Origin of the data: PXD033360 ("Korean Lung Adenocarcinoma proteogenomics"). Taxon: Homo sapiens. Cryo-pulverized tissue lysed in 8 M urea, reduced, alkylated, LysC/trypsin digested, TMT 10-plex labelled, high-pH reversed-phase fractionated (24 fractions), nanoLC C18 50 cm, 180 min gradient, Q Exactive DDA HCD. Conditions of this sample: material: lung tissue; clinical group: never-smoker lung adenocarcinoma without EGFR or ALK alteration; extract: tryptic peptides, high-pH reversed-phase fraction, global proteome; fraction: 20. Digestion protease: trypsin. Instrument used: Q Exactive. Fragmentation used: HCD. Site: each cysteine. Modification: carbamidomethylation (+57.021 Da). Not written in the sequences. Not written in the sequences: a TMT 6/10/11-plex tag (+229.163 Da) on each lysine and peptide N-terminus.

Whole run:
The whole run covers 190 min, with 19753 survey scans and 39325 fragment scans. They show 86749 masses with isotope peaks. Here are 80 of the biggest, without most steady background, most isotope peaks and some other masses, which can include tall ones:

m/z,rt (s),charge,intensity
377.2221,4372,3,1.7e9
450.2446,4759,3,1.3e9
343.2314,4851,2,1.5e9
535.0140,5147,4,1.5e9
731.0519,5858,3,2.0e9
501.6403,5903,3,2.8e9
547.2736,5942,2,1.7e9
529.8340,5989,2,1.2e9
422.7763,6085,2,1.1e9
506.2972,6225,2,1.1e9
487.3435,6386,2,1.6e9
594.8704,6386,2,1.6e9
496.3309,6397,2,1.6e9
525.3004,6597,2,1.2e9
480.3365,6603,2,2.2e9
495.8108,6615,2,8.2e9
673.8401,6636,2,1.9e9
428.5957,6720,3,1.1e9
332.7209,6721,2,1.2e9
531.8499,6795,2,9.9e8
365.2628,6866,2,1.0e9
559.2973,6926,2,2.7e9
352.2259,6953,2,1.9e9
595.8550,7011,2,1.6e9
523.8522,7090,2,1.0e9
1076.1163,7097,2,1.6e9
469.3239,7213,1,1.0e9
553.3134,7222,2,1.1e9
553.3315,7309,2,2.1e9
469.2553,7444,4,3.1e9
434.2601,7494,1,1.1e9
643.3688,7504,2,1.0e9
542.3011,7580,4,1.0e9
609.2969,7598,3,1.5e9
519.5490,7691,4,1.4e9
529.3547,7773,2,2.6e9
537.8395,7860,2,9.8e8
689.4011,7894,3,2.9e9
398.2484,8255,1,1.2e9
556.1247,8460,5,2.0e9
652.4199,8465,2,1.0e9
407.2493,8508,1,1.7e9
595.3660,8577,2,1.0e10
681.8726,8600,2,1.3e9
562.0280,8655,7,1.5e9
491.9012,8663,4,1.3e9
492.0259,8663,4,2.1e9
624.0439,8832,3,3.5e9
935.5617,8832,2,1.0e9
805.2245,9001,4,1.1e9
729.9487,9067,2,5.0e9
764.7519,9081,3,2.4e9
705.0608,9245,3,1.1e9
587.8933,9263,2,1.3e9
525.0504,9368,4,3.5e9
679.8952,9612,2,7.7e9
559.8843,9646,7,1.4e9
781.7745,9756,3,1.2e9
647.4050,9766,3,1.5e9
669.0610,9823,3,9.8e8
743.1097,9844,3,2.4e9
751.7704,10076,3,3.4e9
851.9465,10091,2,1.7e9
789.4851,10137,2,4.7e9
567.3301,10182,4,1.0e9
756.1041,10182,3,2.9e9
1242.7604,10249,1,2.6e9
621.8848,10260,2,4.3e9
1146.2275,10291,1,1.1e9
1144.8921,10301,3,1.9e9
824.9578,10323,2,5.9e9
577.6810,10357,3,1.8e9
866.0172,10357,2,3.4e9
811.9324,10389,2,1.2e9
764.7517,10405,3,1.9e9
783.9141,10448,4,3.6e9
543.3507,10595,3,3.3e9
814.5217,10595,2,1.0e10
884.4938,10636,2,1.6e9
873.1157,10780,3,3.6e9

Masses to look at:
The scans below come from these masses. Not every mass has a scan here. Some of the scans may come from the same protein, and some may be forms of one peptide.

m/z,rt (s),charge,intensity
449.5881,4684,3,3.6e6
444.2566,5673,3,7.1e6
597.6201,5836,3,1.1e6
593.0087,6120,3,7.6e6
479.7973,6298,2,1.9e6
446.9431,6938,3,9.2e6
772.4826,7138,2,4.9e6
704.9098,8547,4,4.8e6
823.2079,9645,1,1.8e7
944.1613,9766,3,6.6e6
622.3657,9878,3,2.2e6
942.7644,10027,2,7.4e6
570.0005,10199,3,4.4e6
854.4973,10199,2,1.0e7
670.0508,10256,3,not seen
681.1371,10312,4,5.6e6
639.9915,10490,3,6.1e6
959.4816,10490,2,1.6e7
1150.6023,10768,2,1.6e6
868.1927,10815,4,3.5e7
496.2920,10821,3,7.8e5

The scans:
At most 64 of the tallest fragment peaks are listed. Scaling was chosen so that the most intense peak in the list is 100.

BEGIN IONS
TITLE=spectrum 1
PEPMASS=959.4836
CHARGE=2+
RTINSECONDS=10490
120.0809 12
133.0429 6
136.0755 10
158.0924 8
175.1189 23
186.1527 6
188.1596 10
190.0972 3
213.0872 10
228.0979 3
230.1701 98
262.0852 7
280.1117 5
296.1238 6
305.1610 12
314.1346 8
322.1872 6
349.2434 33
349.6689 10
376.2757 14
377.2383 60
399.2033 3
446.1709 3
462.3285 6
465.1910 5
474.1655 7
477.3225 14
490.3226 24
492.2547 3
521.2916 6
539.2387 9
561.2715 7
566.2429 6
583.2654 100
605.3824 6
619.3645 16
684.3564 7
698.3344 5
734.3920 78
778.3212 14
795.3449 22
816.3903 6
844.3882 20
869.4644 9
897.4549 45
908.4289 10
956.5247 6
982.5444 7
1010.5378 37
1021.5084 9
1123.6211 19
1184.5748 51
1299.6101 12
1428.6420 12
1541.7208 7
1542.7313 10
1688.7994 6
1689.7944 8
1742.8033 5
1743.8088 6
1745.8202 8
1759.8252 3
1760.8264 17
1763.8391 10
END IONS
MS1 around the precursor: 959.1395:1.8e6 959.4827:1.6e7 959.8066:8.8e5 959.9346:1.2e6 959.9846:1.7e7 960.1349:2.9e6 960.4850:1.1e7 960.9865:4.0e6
Peptide matches:
- FIEDYLLPDTCFR (0.99)
Peak annotations: y4 at 583.27; cleaved tag at 230.17; b4 at 734.39; b1 at 377.24; y9 at 1184.57; b5 at 897.45; b6 at 1010.54; a1 at 349.24; b2 at 490.32; y1 at 175.12; y6 at 795.34; b7 at 1123.62; b3 at 619.36; y6-NH3 at 778.32; immonium F at 120.08; y11 at 1428.64; y2-NH3 at 305.16; y10 at 1299.61; PD internal at 213.09; y7 at 908.43; immonium Y at 136.08; y12 isotope at 1542.73; a5 at 869.46; y8 at 1021.51; y1-NH3 at 158.09; PDT internal at 314.13; PDTC internal at 474.17; TC internal at 262.09; y12 at 1541.72; a6 at 982.54; a2 at 462.33; y2 at 322.19; PDT-H2O internal at 296.12; y4-NH3 at 566.24; immonium C(cam) at 133.04; y3-NH3 at 465.19

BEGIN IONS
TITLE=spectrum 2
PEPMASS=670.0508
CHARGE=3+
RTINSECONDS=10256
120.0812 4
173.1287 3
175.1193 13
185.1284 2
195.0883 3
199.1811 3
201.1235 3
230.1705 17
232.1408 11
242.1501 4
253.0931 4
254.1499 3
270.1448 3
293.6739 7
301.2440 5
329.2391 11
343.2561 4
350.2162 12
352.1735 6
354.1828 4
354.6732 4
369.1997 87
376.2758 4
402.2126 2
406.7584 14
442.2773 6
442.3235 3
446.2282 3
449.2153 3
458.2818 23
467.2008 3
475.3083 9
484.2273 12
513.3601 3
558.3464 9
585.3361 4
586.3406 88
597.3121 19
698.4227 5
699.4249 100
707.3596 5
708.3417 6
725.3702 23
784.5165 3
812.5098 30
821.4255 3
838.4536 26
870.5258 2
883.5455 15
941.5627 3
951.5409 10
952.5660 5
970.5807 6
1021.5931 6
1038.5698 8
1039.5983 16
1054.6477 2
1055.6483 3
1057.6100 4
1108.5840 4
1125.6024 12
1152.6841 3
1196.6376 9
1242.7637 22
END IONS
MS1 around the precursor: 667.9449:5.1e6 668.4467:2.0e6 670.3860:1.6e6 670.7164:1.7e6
Peptide matches:
- VEQLLASSLLQLDHGR (0.99)
Peak annotations: b4 at 699.42; b3 at 586.34; y3 at 369.20; b5 at 812.51; y7 at 838.45; b2 at 458.28; y6 at 725.37; y5 at 597.31; cleaved tag at 230.17; b8-H2O at 1039.60; b6 at 883.55; y1 at 175.12; y10 at 1125.60; y4 at 484.23; b1 at 329.24; y2 at 232.14; y8 at 951.54; y11 at 1196.64; a3 at 558.35; y9 at 1038.57; y6-NH3 at 708.34; y3-NH3 at 352.17; b7 at 970.58; a1 at 301.24; y6-H2O at 707.36; b7-H2O at 952.57; DH internal at 253.09; QL internal at 242.15; y6-NH3++ at 354.67; b8 at 1057.61; y6-H2O++ at 354.18; y10-NH3 at 1108.58; y4-NH3 at 467.20; b9-H2O at 1152.68; a5 at 784.52; y7-NH3 at 821.43; SL-CO internal at 173.13; SL internal at 201.12; HG internal at 195.09; LA internal at 185.13

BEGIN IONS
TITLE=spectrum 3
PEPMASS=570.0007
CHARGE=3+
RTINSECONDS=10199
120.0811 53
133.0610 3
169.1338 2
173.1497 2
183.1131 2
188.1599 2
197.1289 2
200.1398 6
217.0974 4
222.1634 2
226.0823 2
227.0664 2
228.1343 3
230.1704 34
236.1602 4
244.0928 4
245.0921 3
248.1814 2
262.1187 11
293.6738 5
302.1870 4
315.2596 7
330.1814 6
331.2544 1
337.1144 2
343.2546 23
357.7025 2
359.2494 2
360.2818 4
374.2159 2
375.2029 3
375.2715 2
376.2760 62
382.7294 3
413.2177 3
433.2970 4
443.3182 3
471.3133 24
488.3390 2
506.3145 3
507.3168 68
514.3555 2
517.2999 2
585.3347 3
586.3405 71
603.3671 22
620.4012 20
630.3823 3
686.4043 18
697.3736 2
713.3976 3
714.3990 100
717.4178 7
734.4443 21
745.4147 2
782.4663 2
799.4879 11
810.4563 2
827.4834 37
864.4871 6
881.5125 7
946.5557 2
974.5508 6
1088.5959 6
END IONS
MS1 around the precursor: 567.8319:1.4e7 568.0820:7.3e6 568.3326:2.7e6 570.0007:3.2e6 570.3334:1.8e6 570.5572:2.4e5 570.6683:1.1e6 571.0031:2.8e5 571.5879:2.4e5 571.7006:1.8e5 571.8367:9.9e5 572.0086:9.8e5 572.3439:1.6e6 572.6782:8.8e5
Peptide matches:
- LQDQIFNLMK (0.99)
Peak annotations: b4 at 714.40; b3 at 586.34; y2 at 507.32; y1 at 376.28; immonium F at 120.08; b5 at 827.48; cleaved tag at 230.17; b2 at 471.31; b1 at 343.25; y4 at 734.44; y3 at 620.40; a4 at 686.40; a5 at 799.49; FN internal at 262.12; y5 at 881.51; a1 at 315.26; y4-NH3 at 717.42; NL-CO internal at 200.14; b7 at 1088.60; y5-NH3 at 864.49; b6 at 974.55; y3-NH3++ at 302.19; QD internal at 244.09; NL internal at 228.13; IFN internal at 375.20; a2 at 443.32; a6 at 946.56; b4-NH3 at 697.37; b5-NH3 at 810.46; y1-NH3 at 359.25

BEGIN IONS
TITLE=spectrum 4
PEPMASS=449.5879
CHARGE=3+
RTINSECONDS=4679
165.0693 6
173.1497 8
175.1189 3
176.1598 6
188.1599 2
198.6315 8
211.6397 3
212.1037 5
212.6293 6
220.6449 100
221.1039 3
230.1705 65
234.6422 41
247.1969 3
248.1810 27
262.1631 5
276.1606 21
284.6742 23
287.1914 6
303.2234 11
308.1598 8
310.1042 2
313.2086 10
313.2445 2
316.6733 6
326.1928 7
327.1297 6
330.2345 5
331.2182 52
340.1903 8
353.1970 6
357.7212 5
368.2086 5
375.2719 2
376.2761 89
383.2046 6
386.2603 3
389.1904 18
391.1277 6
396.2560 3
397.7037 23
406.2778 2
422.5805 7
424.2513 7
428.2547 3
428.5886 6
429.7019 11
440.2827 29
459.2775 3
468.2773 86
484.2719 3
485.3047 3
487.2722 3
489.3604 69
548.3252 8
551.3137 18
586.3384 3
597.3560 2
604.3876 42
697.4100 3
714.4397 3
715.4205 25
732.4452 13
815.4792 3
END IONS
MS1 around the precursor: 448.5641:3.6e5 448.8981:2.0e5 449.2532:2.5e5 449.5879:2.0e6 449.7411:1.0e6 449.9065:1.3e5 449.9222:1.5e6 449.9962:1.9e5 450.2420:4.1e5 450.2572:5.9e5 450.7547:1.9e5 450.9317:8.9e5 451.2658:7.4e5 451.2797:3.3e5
Peptide matches:
- THM(ox)QDLK (0.99)
Peak annotations: y1 at 376.28; b2 at 468.28; y2 at 489.36; cleaved tag at 230.17; b1 at 331.22; y3 at 604.39; b2++ at 234.64; a2 at 440.28; y4-NH3 at 715.42; b3-CH4SO at 551.31; y4 at 732.45; a1 at 303.22; b5++ at 429.70; b3++ at 308.16; M(ox)QD internal at 391.13; y4-H2O++ at 357.72; y5-CH4SO at 815.48; y4-H2O at 714.44; prec-CH4SO+++ at 428.25

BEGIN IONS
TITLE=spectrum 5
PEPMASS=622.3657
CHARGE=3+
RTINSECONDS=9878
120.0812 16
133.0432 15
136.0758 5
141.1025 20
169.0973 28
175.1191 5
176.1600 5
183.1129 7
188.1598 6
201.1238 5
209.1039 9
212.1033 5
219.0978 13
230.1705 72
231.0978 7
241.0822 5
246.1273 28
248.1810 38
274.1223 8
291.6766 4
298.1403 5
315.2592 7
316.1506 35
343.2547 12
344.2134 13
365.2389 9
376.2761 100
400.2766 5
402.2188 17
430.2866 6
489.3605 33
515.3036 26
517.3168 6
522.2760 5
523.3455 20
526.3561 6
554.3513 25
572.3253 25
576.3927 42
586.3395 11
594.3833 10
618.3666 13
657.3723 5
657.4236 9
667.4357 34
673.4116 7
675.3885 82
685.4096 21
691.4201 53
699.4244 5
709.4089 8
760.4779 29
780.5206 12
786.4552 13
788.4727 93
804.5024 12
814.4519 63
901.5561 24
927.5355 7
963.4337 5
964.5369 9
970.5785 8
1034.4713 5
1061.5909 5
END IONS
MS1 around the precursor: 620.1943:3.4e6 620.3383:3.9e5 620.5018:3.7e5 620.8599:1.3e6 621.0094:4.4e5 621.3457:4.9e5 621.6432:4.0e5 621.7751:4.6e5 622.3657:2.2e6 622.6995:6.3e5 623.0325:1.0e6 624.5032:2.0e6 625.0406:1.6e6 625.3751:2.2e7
Peptide matches:
- LSSTGLICIDSLK (0.99)
Peak annotations: y1 at 376.28; b6 at 788.47; b5 at 675.39; cleaved tag at 230.17; y4 at 691.42; y3 at 576.39; IDS internal at 316.15; y2 at 489.36; a6 at 760.48; IC-CO internal at 246.13; b7 at 901.56; immonium C(cam) at 133.04; b4 at 618.37; b1 at 343.25; y5 at 804.50; y6 at 964.54; IC internal at 274.12; a1 at 315.26; y4-H2O at 673.41; SL-H2O internal at 183.11; b2 at 430.29; b3 at 517.32; SL internal at 201.12; IDS-H2O internal at 298.14; b5-H2O at 657.37; b8 at 1061.59

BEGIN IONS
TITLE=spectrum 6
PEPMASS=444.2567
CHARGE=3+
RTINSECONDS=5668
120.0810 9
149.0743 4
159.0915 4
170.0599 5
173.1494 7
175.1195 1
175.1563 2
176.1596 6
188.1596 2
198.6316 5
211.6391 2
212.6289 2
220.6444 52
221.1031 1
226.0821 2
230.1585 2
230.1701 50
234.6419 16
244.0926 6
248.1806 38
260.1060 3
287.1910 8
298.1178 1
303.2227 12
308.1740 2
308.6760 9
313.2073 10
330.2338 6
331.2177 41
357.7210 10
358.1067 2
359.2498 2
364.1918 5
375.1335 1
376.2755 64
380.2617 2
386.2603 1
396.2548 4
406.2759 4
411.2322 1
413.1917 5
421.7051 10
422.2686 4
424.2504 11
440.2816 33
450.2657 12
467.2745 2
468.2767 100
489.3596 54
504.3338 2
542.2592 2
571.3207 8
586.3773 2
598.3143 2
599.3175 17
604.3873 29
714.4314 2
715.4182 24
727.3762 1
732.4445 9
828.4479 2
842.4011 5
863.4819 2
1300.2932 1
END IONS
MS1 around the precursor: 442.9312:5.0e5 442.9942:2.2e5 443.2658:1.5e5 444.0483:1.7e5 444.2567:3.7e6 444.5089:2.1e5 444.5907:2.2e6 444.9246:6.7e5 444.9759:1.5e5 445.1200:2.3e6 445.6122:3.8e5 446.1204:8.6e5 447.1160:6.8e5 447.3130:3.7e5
Against scan 4, this peptide measures about 15.99 Da lighter. The peaks in common include scan 4's b1, b2, b2++, y1, y2, y3 and y4. Shifted by that mass, divided by the ion's charge: that scan's b5++ to 421.71.
Peptide matches:
- THMQDLK (0.99)
Peak annotations: b2 at 468.28; y1 at 376.28; y2 at 489.36; cleaved tag at 230.17; b1 at 331.22; a2 at 440.28; y3 at 604.39; y4-NH3 at 715.42; b3 at 599.32; b2++ at 234.64; b2-H2O at 450.27; a1 at 303.22; b5++ at 421.71; y4-H2O++ at 357.72; y4 at 732.44; a3 at 571.32; QD internal at 244.09; b5-NH3++ at 413.19; b5 at 842.40; b4++ at 364.19; MQ internal at 260.11; y5 at 863.48; y4-H2O at 714.43; y3-H2O at 586.38; y1-NH3 at 359.25; MQD internal at 375.13; b4 at 727.38

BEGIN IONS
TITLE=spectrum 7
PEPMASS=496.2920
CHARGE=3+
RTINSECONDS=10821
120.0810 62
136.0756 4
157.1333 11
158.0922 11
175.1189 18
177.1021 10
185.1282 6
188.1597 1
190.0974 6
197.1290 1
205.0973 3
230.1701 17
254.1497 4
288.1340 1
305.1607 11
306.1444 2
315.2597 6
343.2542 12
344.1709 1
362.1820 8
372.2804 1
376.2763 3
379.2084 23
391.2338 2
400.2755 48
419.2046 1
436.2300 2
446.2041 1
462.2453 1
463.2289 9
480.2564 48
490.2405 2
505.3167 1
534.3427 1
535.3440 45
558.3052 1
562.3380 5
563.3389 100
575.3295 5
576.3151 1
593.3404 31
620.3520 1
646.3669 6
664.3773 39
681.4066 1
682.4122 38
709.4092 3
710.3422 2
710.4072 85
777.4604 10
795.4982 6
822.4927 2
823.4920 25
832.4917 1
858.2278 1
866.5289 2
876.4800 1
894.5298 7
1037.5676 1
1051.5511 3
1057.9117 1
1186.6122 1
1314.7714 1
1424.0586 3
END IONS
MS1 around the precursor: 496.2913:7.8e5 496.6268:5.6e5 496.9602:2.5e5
Peptide matches:
- LGYFLALTGFR (0.99)
Peak annotations: b3 at 563.34; b4 at 710.41; immonium F at 120.08; b2 at 400.28; y4 at 480.26; a3 at 535.34; y6 at 664.38; a4 at 682.41; y5 at 593.34; b5 at 823.49; y3 at 379.21; y1 at 175.12; cleaved tag at 230.17; b1 at 343.25; y1-NH3 at 158.09; LA-CO internal at 157.13; y2-NH3 at 305.16; y7 at 777.46; GF-CO internal at 177.10; y4-NH3 at 463.23; y3-NH3 at 362.18; b6 at 894.53; a1 at 315.26; LA internal at 185.13; a5 at 795.50; y6-H2O at 646.37; y5-H2O at 575.33; immonium Y at 136.08; GF internal at 205.10; a6 at 866.53; TGF internal at 306.14; y5-NH3 at 576.32; a2 at 372.28; TGF-H2O internal at 288.13; y4-H2O at 462.25

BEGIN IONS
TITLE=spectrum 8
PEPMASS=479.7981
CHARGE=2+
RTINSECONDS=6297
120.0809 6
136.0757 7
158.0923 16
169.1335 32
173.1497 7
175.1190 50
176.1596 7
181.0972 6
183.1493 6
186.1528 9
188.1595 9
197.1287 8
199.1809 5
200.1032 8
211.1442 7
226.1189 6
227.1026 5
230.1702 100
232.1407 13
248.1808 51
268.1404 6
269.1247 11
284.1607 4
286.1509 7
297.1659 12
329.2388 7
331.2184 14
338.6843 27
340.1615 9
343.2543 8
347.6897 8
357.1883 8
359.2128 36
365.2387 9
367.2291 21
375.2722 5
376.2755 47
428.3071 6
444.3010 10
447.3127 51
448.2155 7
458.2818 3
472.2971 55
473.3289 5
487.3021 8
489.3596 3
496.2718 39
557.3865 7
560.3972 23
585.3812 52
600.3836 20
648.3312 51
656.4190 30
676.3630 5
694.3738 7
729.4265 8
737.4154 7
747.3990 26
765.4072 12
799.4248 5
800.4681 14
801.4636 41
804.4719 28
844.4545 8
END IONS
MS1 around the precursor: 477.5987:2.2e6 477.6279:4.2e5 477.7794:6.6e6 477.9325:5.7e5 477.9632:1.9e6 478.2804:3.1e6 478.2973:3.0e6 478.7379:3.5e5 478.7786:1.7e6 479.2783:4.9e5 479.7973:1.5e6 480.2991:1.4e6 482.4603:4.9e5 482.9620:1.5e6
Peptide matches:
- LELAGAR (0.90)
Peak annotations: cleaved tag at 230.17; b2 at 472.30; b3 at 585.38; y1 at 175.12; b4 at 656.42; y1-NH3 at 158.09; a2 at 444.30; b1 at 343.25; y5 at 487.30; AGA internal at 200.10; y4-NH3 at 357.19; y3-NH3 at 286.15; a3 at 557.39

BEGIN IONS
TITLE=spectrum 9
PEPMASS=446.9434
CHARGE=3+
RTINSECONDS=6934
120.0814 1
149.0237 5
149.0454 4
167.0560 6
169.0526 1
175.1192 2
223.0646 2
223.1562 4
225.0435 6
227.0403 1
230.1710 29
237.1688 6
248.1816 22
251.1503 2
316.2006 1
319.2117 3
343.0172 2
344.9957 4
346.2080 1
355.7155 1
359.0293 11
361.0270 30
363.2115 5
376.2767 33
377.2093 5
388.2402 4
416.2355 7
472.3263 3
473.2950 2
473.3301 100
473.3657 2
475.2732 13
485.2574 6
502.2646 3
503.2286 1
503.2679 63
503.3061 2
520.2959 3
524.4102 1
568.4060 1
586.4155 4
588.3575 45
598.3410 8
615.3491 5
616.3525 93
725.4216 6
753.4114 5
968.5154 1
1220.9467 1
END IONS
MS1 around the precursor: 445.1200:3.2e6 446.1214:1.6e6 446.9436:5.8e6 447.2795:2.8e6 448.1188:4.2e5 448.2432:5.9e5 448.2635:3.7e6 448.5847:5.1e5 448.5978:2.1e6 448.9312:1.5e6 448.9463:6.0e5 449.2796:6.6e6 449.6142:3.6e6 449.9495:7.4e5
Peptide matches:
- SLGEHLPK (0.90)
Peak annotations: y2 at 473.33; b4 at 616.35; a4 at 588.36; y1 at 376.28; cleaved tag at 230.17; b4-H2O at 598.34; y2++ at 237.17; a5 at 725.42; b5 at 753.41; b5++ at 377.21; HL-CO internal at 223.16; y3 at 586.42; HL internal at 251.15; y7-NH3++ at 503.31; y3-H2O at 568.41

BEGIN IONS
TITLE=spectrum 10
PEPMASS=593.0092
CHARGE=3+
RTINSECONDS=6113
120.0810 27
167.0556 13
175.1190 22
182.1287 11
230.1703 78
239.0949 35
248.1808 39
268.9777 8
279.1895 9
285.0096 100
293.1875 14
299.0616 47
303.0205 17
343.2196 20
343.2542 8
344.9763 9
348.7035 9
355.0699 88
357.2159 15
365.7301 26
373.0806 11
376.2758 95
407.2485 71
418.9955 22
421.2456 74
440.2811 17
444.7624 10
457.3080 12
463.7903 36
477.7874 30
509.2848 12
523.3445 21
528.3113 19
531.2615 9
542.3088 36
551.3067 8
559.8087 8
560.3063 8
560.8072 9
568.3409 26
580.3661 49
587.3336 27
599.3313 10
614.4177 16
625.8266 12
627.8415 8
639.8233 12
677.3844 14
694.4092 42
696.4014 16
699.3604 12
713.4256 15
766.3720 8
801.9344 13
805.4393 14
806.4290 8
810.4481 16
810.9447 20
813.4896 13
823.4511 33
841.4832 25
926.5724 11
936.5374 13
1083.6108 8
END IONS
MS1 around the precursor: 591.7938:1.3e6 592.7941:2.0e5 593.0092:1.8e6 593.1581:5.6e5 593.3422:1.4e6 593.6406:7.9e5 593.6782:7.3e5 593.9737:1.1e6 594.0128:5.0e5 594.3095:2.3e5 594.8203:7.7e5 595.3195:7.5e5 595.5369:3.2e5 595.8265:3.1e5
Peptide matches:
- RAQQQLENGFK (0.99)
Peak annotations: y1 at 376.28; cleaved tag at 230.17; b5++ at 421.25; y3 at 580.37; y4 at 694.41; b7++ at 542.31; y5 at 823.45; b6++ at 477.79; prec-NH3+++ at 587.33; immonium F at 120.08; b3-NH3 at 568.34; b5 at 841.48; y2 at 523.34; b2-NH3 at 440.28; b4-NH3 at 696.40; b4 at 713.43; b4++ at 357.22; b3++ at 293.19; y5-H2O at 805.44; y4-NH3 at 677.38; y6 at 936.54; a5 at 813.49; b2 at 457.31; b8++ at 599.33; b4-NH3++ at 348.70; y5-NH3 at 806.43; b9++ at 627.84; b7 at 1083.61

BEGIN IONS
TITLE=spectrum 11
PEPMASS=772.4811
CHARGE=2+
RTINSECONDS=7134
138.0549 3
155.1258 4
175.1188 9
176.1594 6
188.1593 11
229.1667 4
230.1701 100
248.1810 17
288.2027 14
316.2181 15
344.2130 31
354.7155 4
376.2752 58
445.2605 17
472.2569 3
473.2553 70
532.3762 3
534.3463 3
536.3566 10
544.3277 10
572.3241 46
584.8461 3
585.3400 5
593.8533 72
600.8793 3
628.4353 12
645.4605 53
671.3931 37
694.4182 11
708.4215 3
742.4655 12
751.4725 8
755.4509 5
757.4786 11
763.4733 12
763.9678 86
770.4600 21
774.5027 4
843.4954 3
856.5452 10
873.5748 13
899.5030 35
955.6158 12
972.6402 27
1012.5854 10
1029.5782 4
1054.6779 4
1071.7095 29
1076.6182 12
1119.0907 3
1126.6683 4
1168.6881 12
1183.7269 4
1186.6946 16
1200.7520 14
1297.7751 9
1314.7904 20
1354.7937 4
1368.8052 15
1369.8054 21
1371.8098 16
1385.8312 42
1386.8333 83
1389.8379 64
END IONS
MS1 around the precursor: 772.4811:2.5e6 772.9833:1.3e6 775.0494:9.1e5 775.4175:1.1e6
Peptide matches:
- NEVVVELRK (0.99)
Peak annotations: cleaved tag at 230.17; prec-NH3++ at 763.97; b2 at 473.26; y1 at 376.28; y3 at 645.46; b3 at 572.32; b4 at 671.39; b6 at 899.50; b1 at 344.21; y7 at 1071.71; y6 at 972.64; b5 at 770.46; a2 at 445.26; a1 at 316.22; y8 at 1200.75; y5 at 873.57; a5 at 742.47; y6-NH3 at 955.62; y3-NH3 at 628.44; b8 at 1168.69; prec-H2O++ at 763.47; y4-NH3 at 757.48; a3 at 544.33; b7 at 1012.59; y5-NH3 at 856.55; y7++ at 536.36; y7-NH3 at 1054.68; y4 at 774.50; y8-NH3 at 1183.73; y2 at 532.38; b8++ at 584.85; y8++ at 600.88

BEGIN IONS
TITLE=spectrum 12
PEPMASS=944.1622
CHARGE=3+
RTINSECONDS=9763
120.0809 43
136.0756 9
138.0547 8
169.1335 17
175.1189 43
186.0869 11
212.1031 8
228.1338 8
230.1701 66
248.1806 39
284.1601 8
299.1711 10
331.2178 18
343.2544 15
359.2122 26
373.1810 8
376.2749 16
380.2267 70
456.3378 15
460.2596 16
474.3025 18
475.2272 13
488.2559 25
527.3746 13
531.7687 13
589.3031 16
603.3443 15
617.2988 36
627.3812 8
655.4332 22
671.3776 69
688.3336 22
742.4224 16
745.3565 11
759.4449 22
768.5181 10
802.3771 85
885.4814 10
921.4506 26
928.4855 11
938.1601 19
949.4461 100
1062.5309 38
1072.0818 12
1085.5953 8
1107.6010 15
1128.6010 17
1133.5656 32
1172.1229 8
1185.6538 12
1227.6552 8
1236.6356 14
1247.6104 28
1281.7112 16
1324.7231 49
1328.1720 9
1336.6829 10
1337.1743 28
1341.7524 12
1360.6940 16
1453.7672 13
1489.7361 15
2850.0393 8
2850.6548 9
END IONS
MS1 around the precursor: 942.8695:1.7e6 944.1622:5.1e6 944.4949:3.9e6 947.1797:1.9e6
Peptide matches:
- EEEAGGFIANLEPVSLADREVISR (0.99)
Peak annotations: b7 at 949.45; b6 at 802.38; y6++ at 380.23; y12++ at 671.38; cleaved tag at 230.17; y12-NH3 at 1324.72; immonium F at 120.08; y1 at 175.12; b8 at 1062.53; b3 at 617.30; b9 at 1133.57; b10 at 1247.61; a7 at 921.45; b1 at 359.21; b2 at 488.26; y6 at 759.44; b4 at 688.33; prec-H2O+++ at 938.16; a1 at 331.22; y4 at 474.30; y10-NH3 at 1128.60; b11 at 1360.69; a2 at 460.26; y6-NH3 at 742.42; a3 at 589.30; y5 at 603.34; b12 at 1489.74; y21++ at 1107.60; y23++ at 1236.64; y13-NH3 at 1453.77; y20++ at 1072.08; y12 at 1341.75; b5 at 745.36; AN internal at 186.09; y8-NH3 at 928.49; IAN internal at 299.17; PVS internal at 284.16; y22++ at 1172.12; NL internal at 228.13

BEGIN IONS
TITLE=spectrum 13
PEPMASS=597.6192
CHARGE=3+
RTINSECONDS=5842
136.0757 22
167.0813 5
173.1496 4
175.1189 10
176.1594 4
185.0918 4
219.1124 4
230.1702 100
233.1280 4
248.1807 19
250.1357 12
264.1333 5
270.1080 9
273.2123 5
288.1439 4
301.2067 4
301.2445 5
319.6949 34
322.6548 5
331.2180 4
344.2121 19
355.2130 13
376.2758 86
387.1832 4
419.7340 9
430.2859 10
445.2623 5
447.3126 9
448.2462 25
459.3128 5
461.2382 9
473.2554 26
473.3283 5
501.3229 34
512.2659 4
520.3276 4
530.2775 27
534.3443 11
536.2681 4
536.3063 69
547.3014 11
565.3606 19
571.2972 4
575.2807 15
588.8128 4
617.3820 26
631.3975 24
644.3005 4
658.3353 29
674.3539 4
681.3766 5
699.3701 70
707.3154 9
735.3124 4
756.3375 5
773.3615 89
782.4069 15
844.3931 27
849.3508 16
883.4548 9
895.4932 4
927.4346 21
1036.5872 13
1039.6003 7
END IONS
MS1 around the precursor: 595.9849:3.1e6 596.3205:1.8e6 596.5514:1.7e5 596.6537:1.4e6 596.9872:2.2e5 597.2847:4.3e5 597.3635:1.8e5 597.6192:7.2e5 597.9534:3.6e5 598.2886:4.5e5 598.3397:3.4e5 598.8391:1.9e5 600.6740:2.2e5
Peptide matches:
- NEGQDATM(ox)YCK (0.99)
Peak annotations: cleaved tag at 230.17; b5 at 773.36; y1 at 376.28; y3 at 699.37; y2 at 536.31; b4 at 658.34; b3 at 530.28; b6 at 844.39; b2 at 473.26; immonium Y at 136.08; b7-H2O at 927.43; b1 at 344.21; y4-CH4SO at 782.41; y5-CH4SO at 883.45; b5-NH3 at 756.34; a2 at 445.26; b3-H2O at 512.27

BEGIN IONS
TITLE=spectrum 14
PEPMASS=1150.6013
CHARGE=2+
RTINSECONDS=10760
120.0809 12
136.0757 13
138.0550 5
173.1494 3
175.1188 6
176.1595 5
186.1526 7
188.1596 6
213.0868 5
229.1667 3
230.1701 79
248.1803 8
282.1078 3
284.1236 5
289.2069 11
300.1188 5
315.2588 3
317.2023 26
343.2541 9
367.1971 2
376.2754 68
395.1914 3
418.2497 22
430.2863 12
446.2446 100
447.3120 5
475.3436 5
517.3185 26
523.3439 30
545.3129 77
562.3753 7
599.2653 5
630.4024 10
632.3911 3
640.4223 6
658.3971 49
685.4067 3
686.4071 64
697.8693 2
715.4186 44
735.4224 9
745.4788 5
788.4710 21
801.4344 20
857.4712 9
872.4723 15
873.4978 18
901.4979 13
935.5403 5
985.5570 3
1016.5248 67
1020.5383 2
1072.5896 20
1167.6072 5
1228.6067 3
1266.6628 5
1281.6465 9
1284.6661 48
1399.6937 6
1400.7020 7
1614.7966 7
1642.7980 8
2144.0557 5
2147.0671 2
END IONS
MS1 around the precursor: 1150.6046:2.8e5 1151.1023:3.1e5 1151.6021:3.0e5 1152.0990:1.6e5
Peptide matches:
- SEVLGWDPDSLADYFK (0.99)
Peak annotations: b2 at 446.24; cleaved tag at 230.17; b3 at 545.31; y1 at 376.28; b7 at 1016.52; y3 at 686.41; b4 at 658.40; y9 at 1284.67; b5 at 715.42; y2 at 523.34; b1 at 317.20; a3 at 517.32; a2 at 418.25; y4 at 801.43; y7 at 1072.59; a6 at 873.50; y5 at 872.47; immonium Y at 136.08; b6 at 901.50; immonium F at 120.08; a1 at 289.21; a4 at 630.40; y12 at 1642.80; y10 isotope at 1400.70; b13 at 1614.80; y10 at 1399.69; PDS internal at 300.12; y9-H2O at 1266.66; DP internal at 213.09; PDSLAD internal at 599.27; PDS-H2O internal at 282.11; b9 at 1228.61; y6 at 985.56

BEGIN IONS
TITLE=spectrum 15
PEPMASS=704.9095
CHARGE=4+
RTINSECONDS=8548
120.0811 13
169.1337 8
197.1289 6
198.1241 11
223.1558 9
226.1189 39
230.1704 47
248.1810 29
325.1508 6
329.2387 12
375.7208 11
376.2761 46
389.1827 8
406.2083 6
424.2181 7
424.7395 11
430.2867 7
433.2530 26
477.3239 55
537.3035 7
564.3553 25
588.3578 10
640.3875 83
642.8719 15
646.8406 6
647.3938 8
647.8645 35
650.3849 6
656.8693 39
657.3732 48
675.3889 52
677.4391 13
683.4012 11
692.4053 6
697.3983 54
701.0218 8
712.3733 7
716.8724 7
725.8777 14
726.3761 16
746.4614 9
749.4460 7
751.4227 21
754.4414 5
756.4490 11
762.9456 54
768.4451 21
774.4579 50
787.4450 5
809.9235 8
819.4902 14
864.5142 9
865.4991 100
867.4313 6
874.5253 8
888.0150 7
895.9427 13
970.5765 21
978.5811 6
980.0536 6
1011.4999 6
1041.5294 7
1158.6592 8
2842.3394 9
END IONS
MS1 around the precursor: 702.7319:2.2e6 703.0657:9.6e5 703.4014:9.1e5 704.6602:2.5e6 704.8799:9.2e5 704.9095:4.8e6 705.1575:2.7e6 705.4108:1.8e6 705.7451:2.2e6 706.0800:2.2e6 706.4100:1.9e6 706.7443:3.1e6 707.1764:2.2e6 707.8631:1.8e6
Peptide matches:
- VTTGSVPVSM(ox)ATVIIHIPQYTK (0.90)
Peak annotations: y5 at 865.50; y3 at 640.39; y2 at 477.32; b5 at 675.39; b6 at 774.46; b5-H2O at 657.37; cleaved tag at 230.17; y1 at 376.28; PQ internal at 226.12; y5++ at 433.25; b8 at 970.58; y4 at 768.45; y4-NH3 at 751.42; b1 at 329.24; b6-H2O at 756.45; y5-NH3++ at 424.74; y4-H2O++ at 375.72; PQ-CO internal at 198.12; b4 at 588.36; a6 at 746.46; PQY internal at 389.18; a5 at 647.39; VP-CO internal at 169.13; b2 at 430.29; y6 at 978.58; VP internal at 197.13

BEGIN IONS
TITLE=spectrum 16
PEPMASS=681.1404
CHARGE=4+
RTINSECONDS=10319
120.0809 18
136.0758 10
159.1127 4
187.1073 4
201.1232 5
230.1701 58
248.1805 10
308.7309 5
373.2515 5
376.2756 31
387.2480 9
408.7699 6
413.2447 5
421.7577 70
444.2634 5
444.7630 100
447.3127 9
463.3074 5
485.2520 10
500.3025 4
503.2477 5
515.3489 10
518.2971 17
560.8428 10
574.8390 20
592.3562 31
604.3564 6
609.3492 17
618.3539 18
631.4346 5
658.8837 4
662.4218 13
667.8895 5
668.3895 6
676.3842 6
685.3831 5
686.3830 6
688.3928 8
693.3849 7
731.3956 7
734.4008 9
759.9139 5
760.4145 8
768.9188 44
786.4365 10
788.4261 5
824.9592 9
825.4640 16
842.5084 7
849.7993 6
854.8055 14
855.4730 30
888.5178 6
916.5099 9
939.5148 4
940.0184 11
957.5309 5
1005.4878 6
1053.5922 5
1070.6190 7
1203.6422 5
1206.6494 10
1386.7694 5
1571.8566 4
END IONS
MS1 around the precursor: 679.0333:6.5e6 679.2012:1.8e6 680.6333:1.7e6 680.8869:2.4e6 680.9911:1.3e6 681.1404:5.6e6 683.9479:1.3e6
Peptide matches:
- GKEDFLSVSDIIDYFRK selected as M+2 (0.99)
Peak annotations: b4++ at 444.76; y4++ at 421.76; cleaved tag at 230.17; b10++ at 768.92; y1 at 376.28; y7++ at 592.36; b6++ at 574.84; b7++ at 618.35; immonium F at 120.08; b5++ at 518.30; b7-H2O++ at 609.35; b11++ at 825.46; y3-NH3 at 662.42; b13++ isotope at 940.02; immonium Y at 136.08; y11++ at 786.44; y2-NH3 at 515.35; y10-NH3++ at 734.40; y13++ at 916.51; b3++ at 387.25; b10-H2O++ isotope at 760.41; y4 at 842.51; y6 at 1070.62; y9++ at 693.38; b8++ isotope at 668.39; b4 at 888.52; prec-NH3++++ at 676.38; LS internal at 201.12; b10-H2O++ at 759.91; y6-NH3 at 1053.59; y5 at 957.53; b8++ at 667.89; y4-NH3++ at 413.24; b8-H2O++ at 658.88; b13++ at 939.51; SV-CO internal at 159.11; SV internal at 187.11; y11 at 1571.86

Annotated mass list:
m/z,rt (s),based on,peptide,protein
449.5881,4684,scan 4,THM(ox)QDLK,SEPTIN7 (or a close relative)
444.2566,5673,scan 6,THMQDLK,SEPTIN7 (or a close relative)
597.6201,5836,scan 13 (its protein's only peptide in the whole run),NEGQDATM(ox)YCK,NPTN (rests on one peptide)
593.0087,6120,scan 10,RAQQQLENGFK,TRIP10
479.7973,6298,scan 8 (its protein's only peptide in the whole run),LELAGAR,UBAP1L (rests on one peptide)
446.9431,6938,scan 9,SLGEHLPK,LCP2
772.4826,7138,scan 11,NEVVVELRK,KPNA4
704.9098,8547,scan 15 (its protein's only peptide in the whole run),VTTGSVPVSM(ox)ATVIIHIPQYTK,ITGA2 (rests on one peptide)
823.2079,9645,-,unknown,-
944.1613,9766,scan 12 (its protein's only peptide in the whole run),EEEAGGFIANLEPVSLADREVISR,EXOSC2 (rests on one peptide)
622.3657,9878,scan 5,LSSTGLICIDSLK,FBN2
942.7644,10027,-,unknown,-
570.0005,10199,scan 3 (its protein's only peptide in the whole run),LQDQIFNLMK,RGS10 (rests on one peptide)
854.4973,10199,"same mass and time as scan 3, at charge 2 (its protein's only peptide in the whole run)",LQDQIFNLMK,RGS10 (rests on one peptide)
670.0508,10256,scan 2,VEQLLASSLLQLDHGR,ARHGAP5
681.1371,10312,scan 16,GKEDFLSVSDIIDYFRK selected as M+2,LCP2
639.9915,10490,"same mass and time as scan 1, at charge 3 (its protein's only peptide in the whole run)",FIEDYLLPDTCFR,OAS1 (rests on one peptide)
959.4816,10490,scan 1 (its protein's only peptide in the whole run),FIEDYLLPDTCFR,OAS1 (rests on one peptide)
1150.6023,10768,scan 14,SEVLGWDPDSLADYFK,LCP2
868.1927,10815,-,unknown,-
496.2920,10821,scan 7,LGYFLALTGFR,HIBCH

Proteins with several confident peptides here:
- Scans 9, 14 and 16: 3 peptides of Lymphocyte cytosolic protein 2 (LCP2, Q13094). These scans cover residues 10-25, 274-281 and 491-507 of its 533 residues.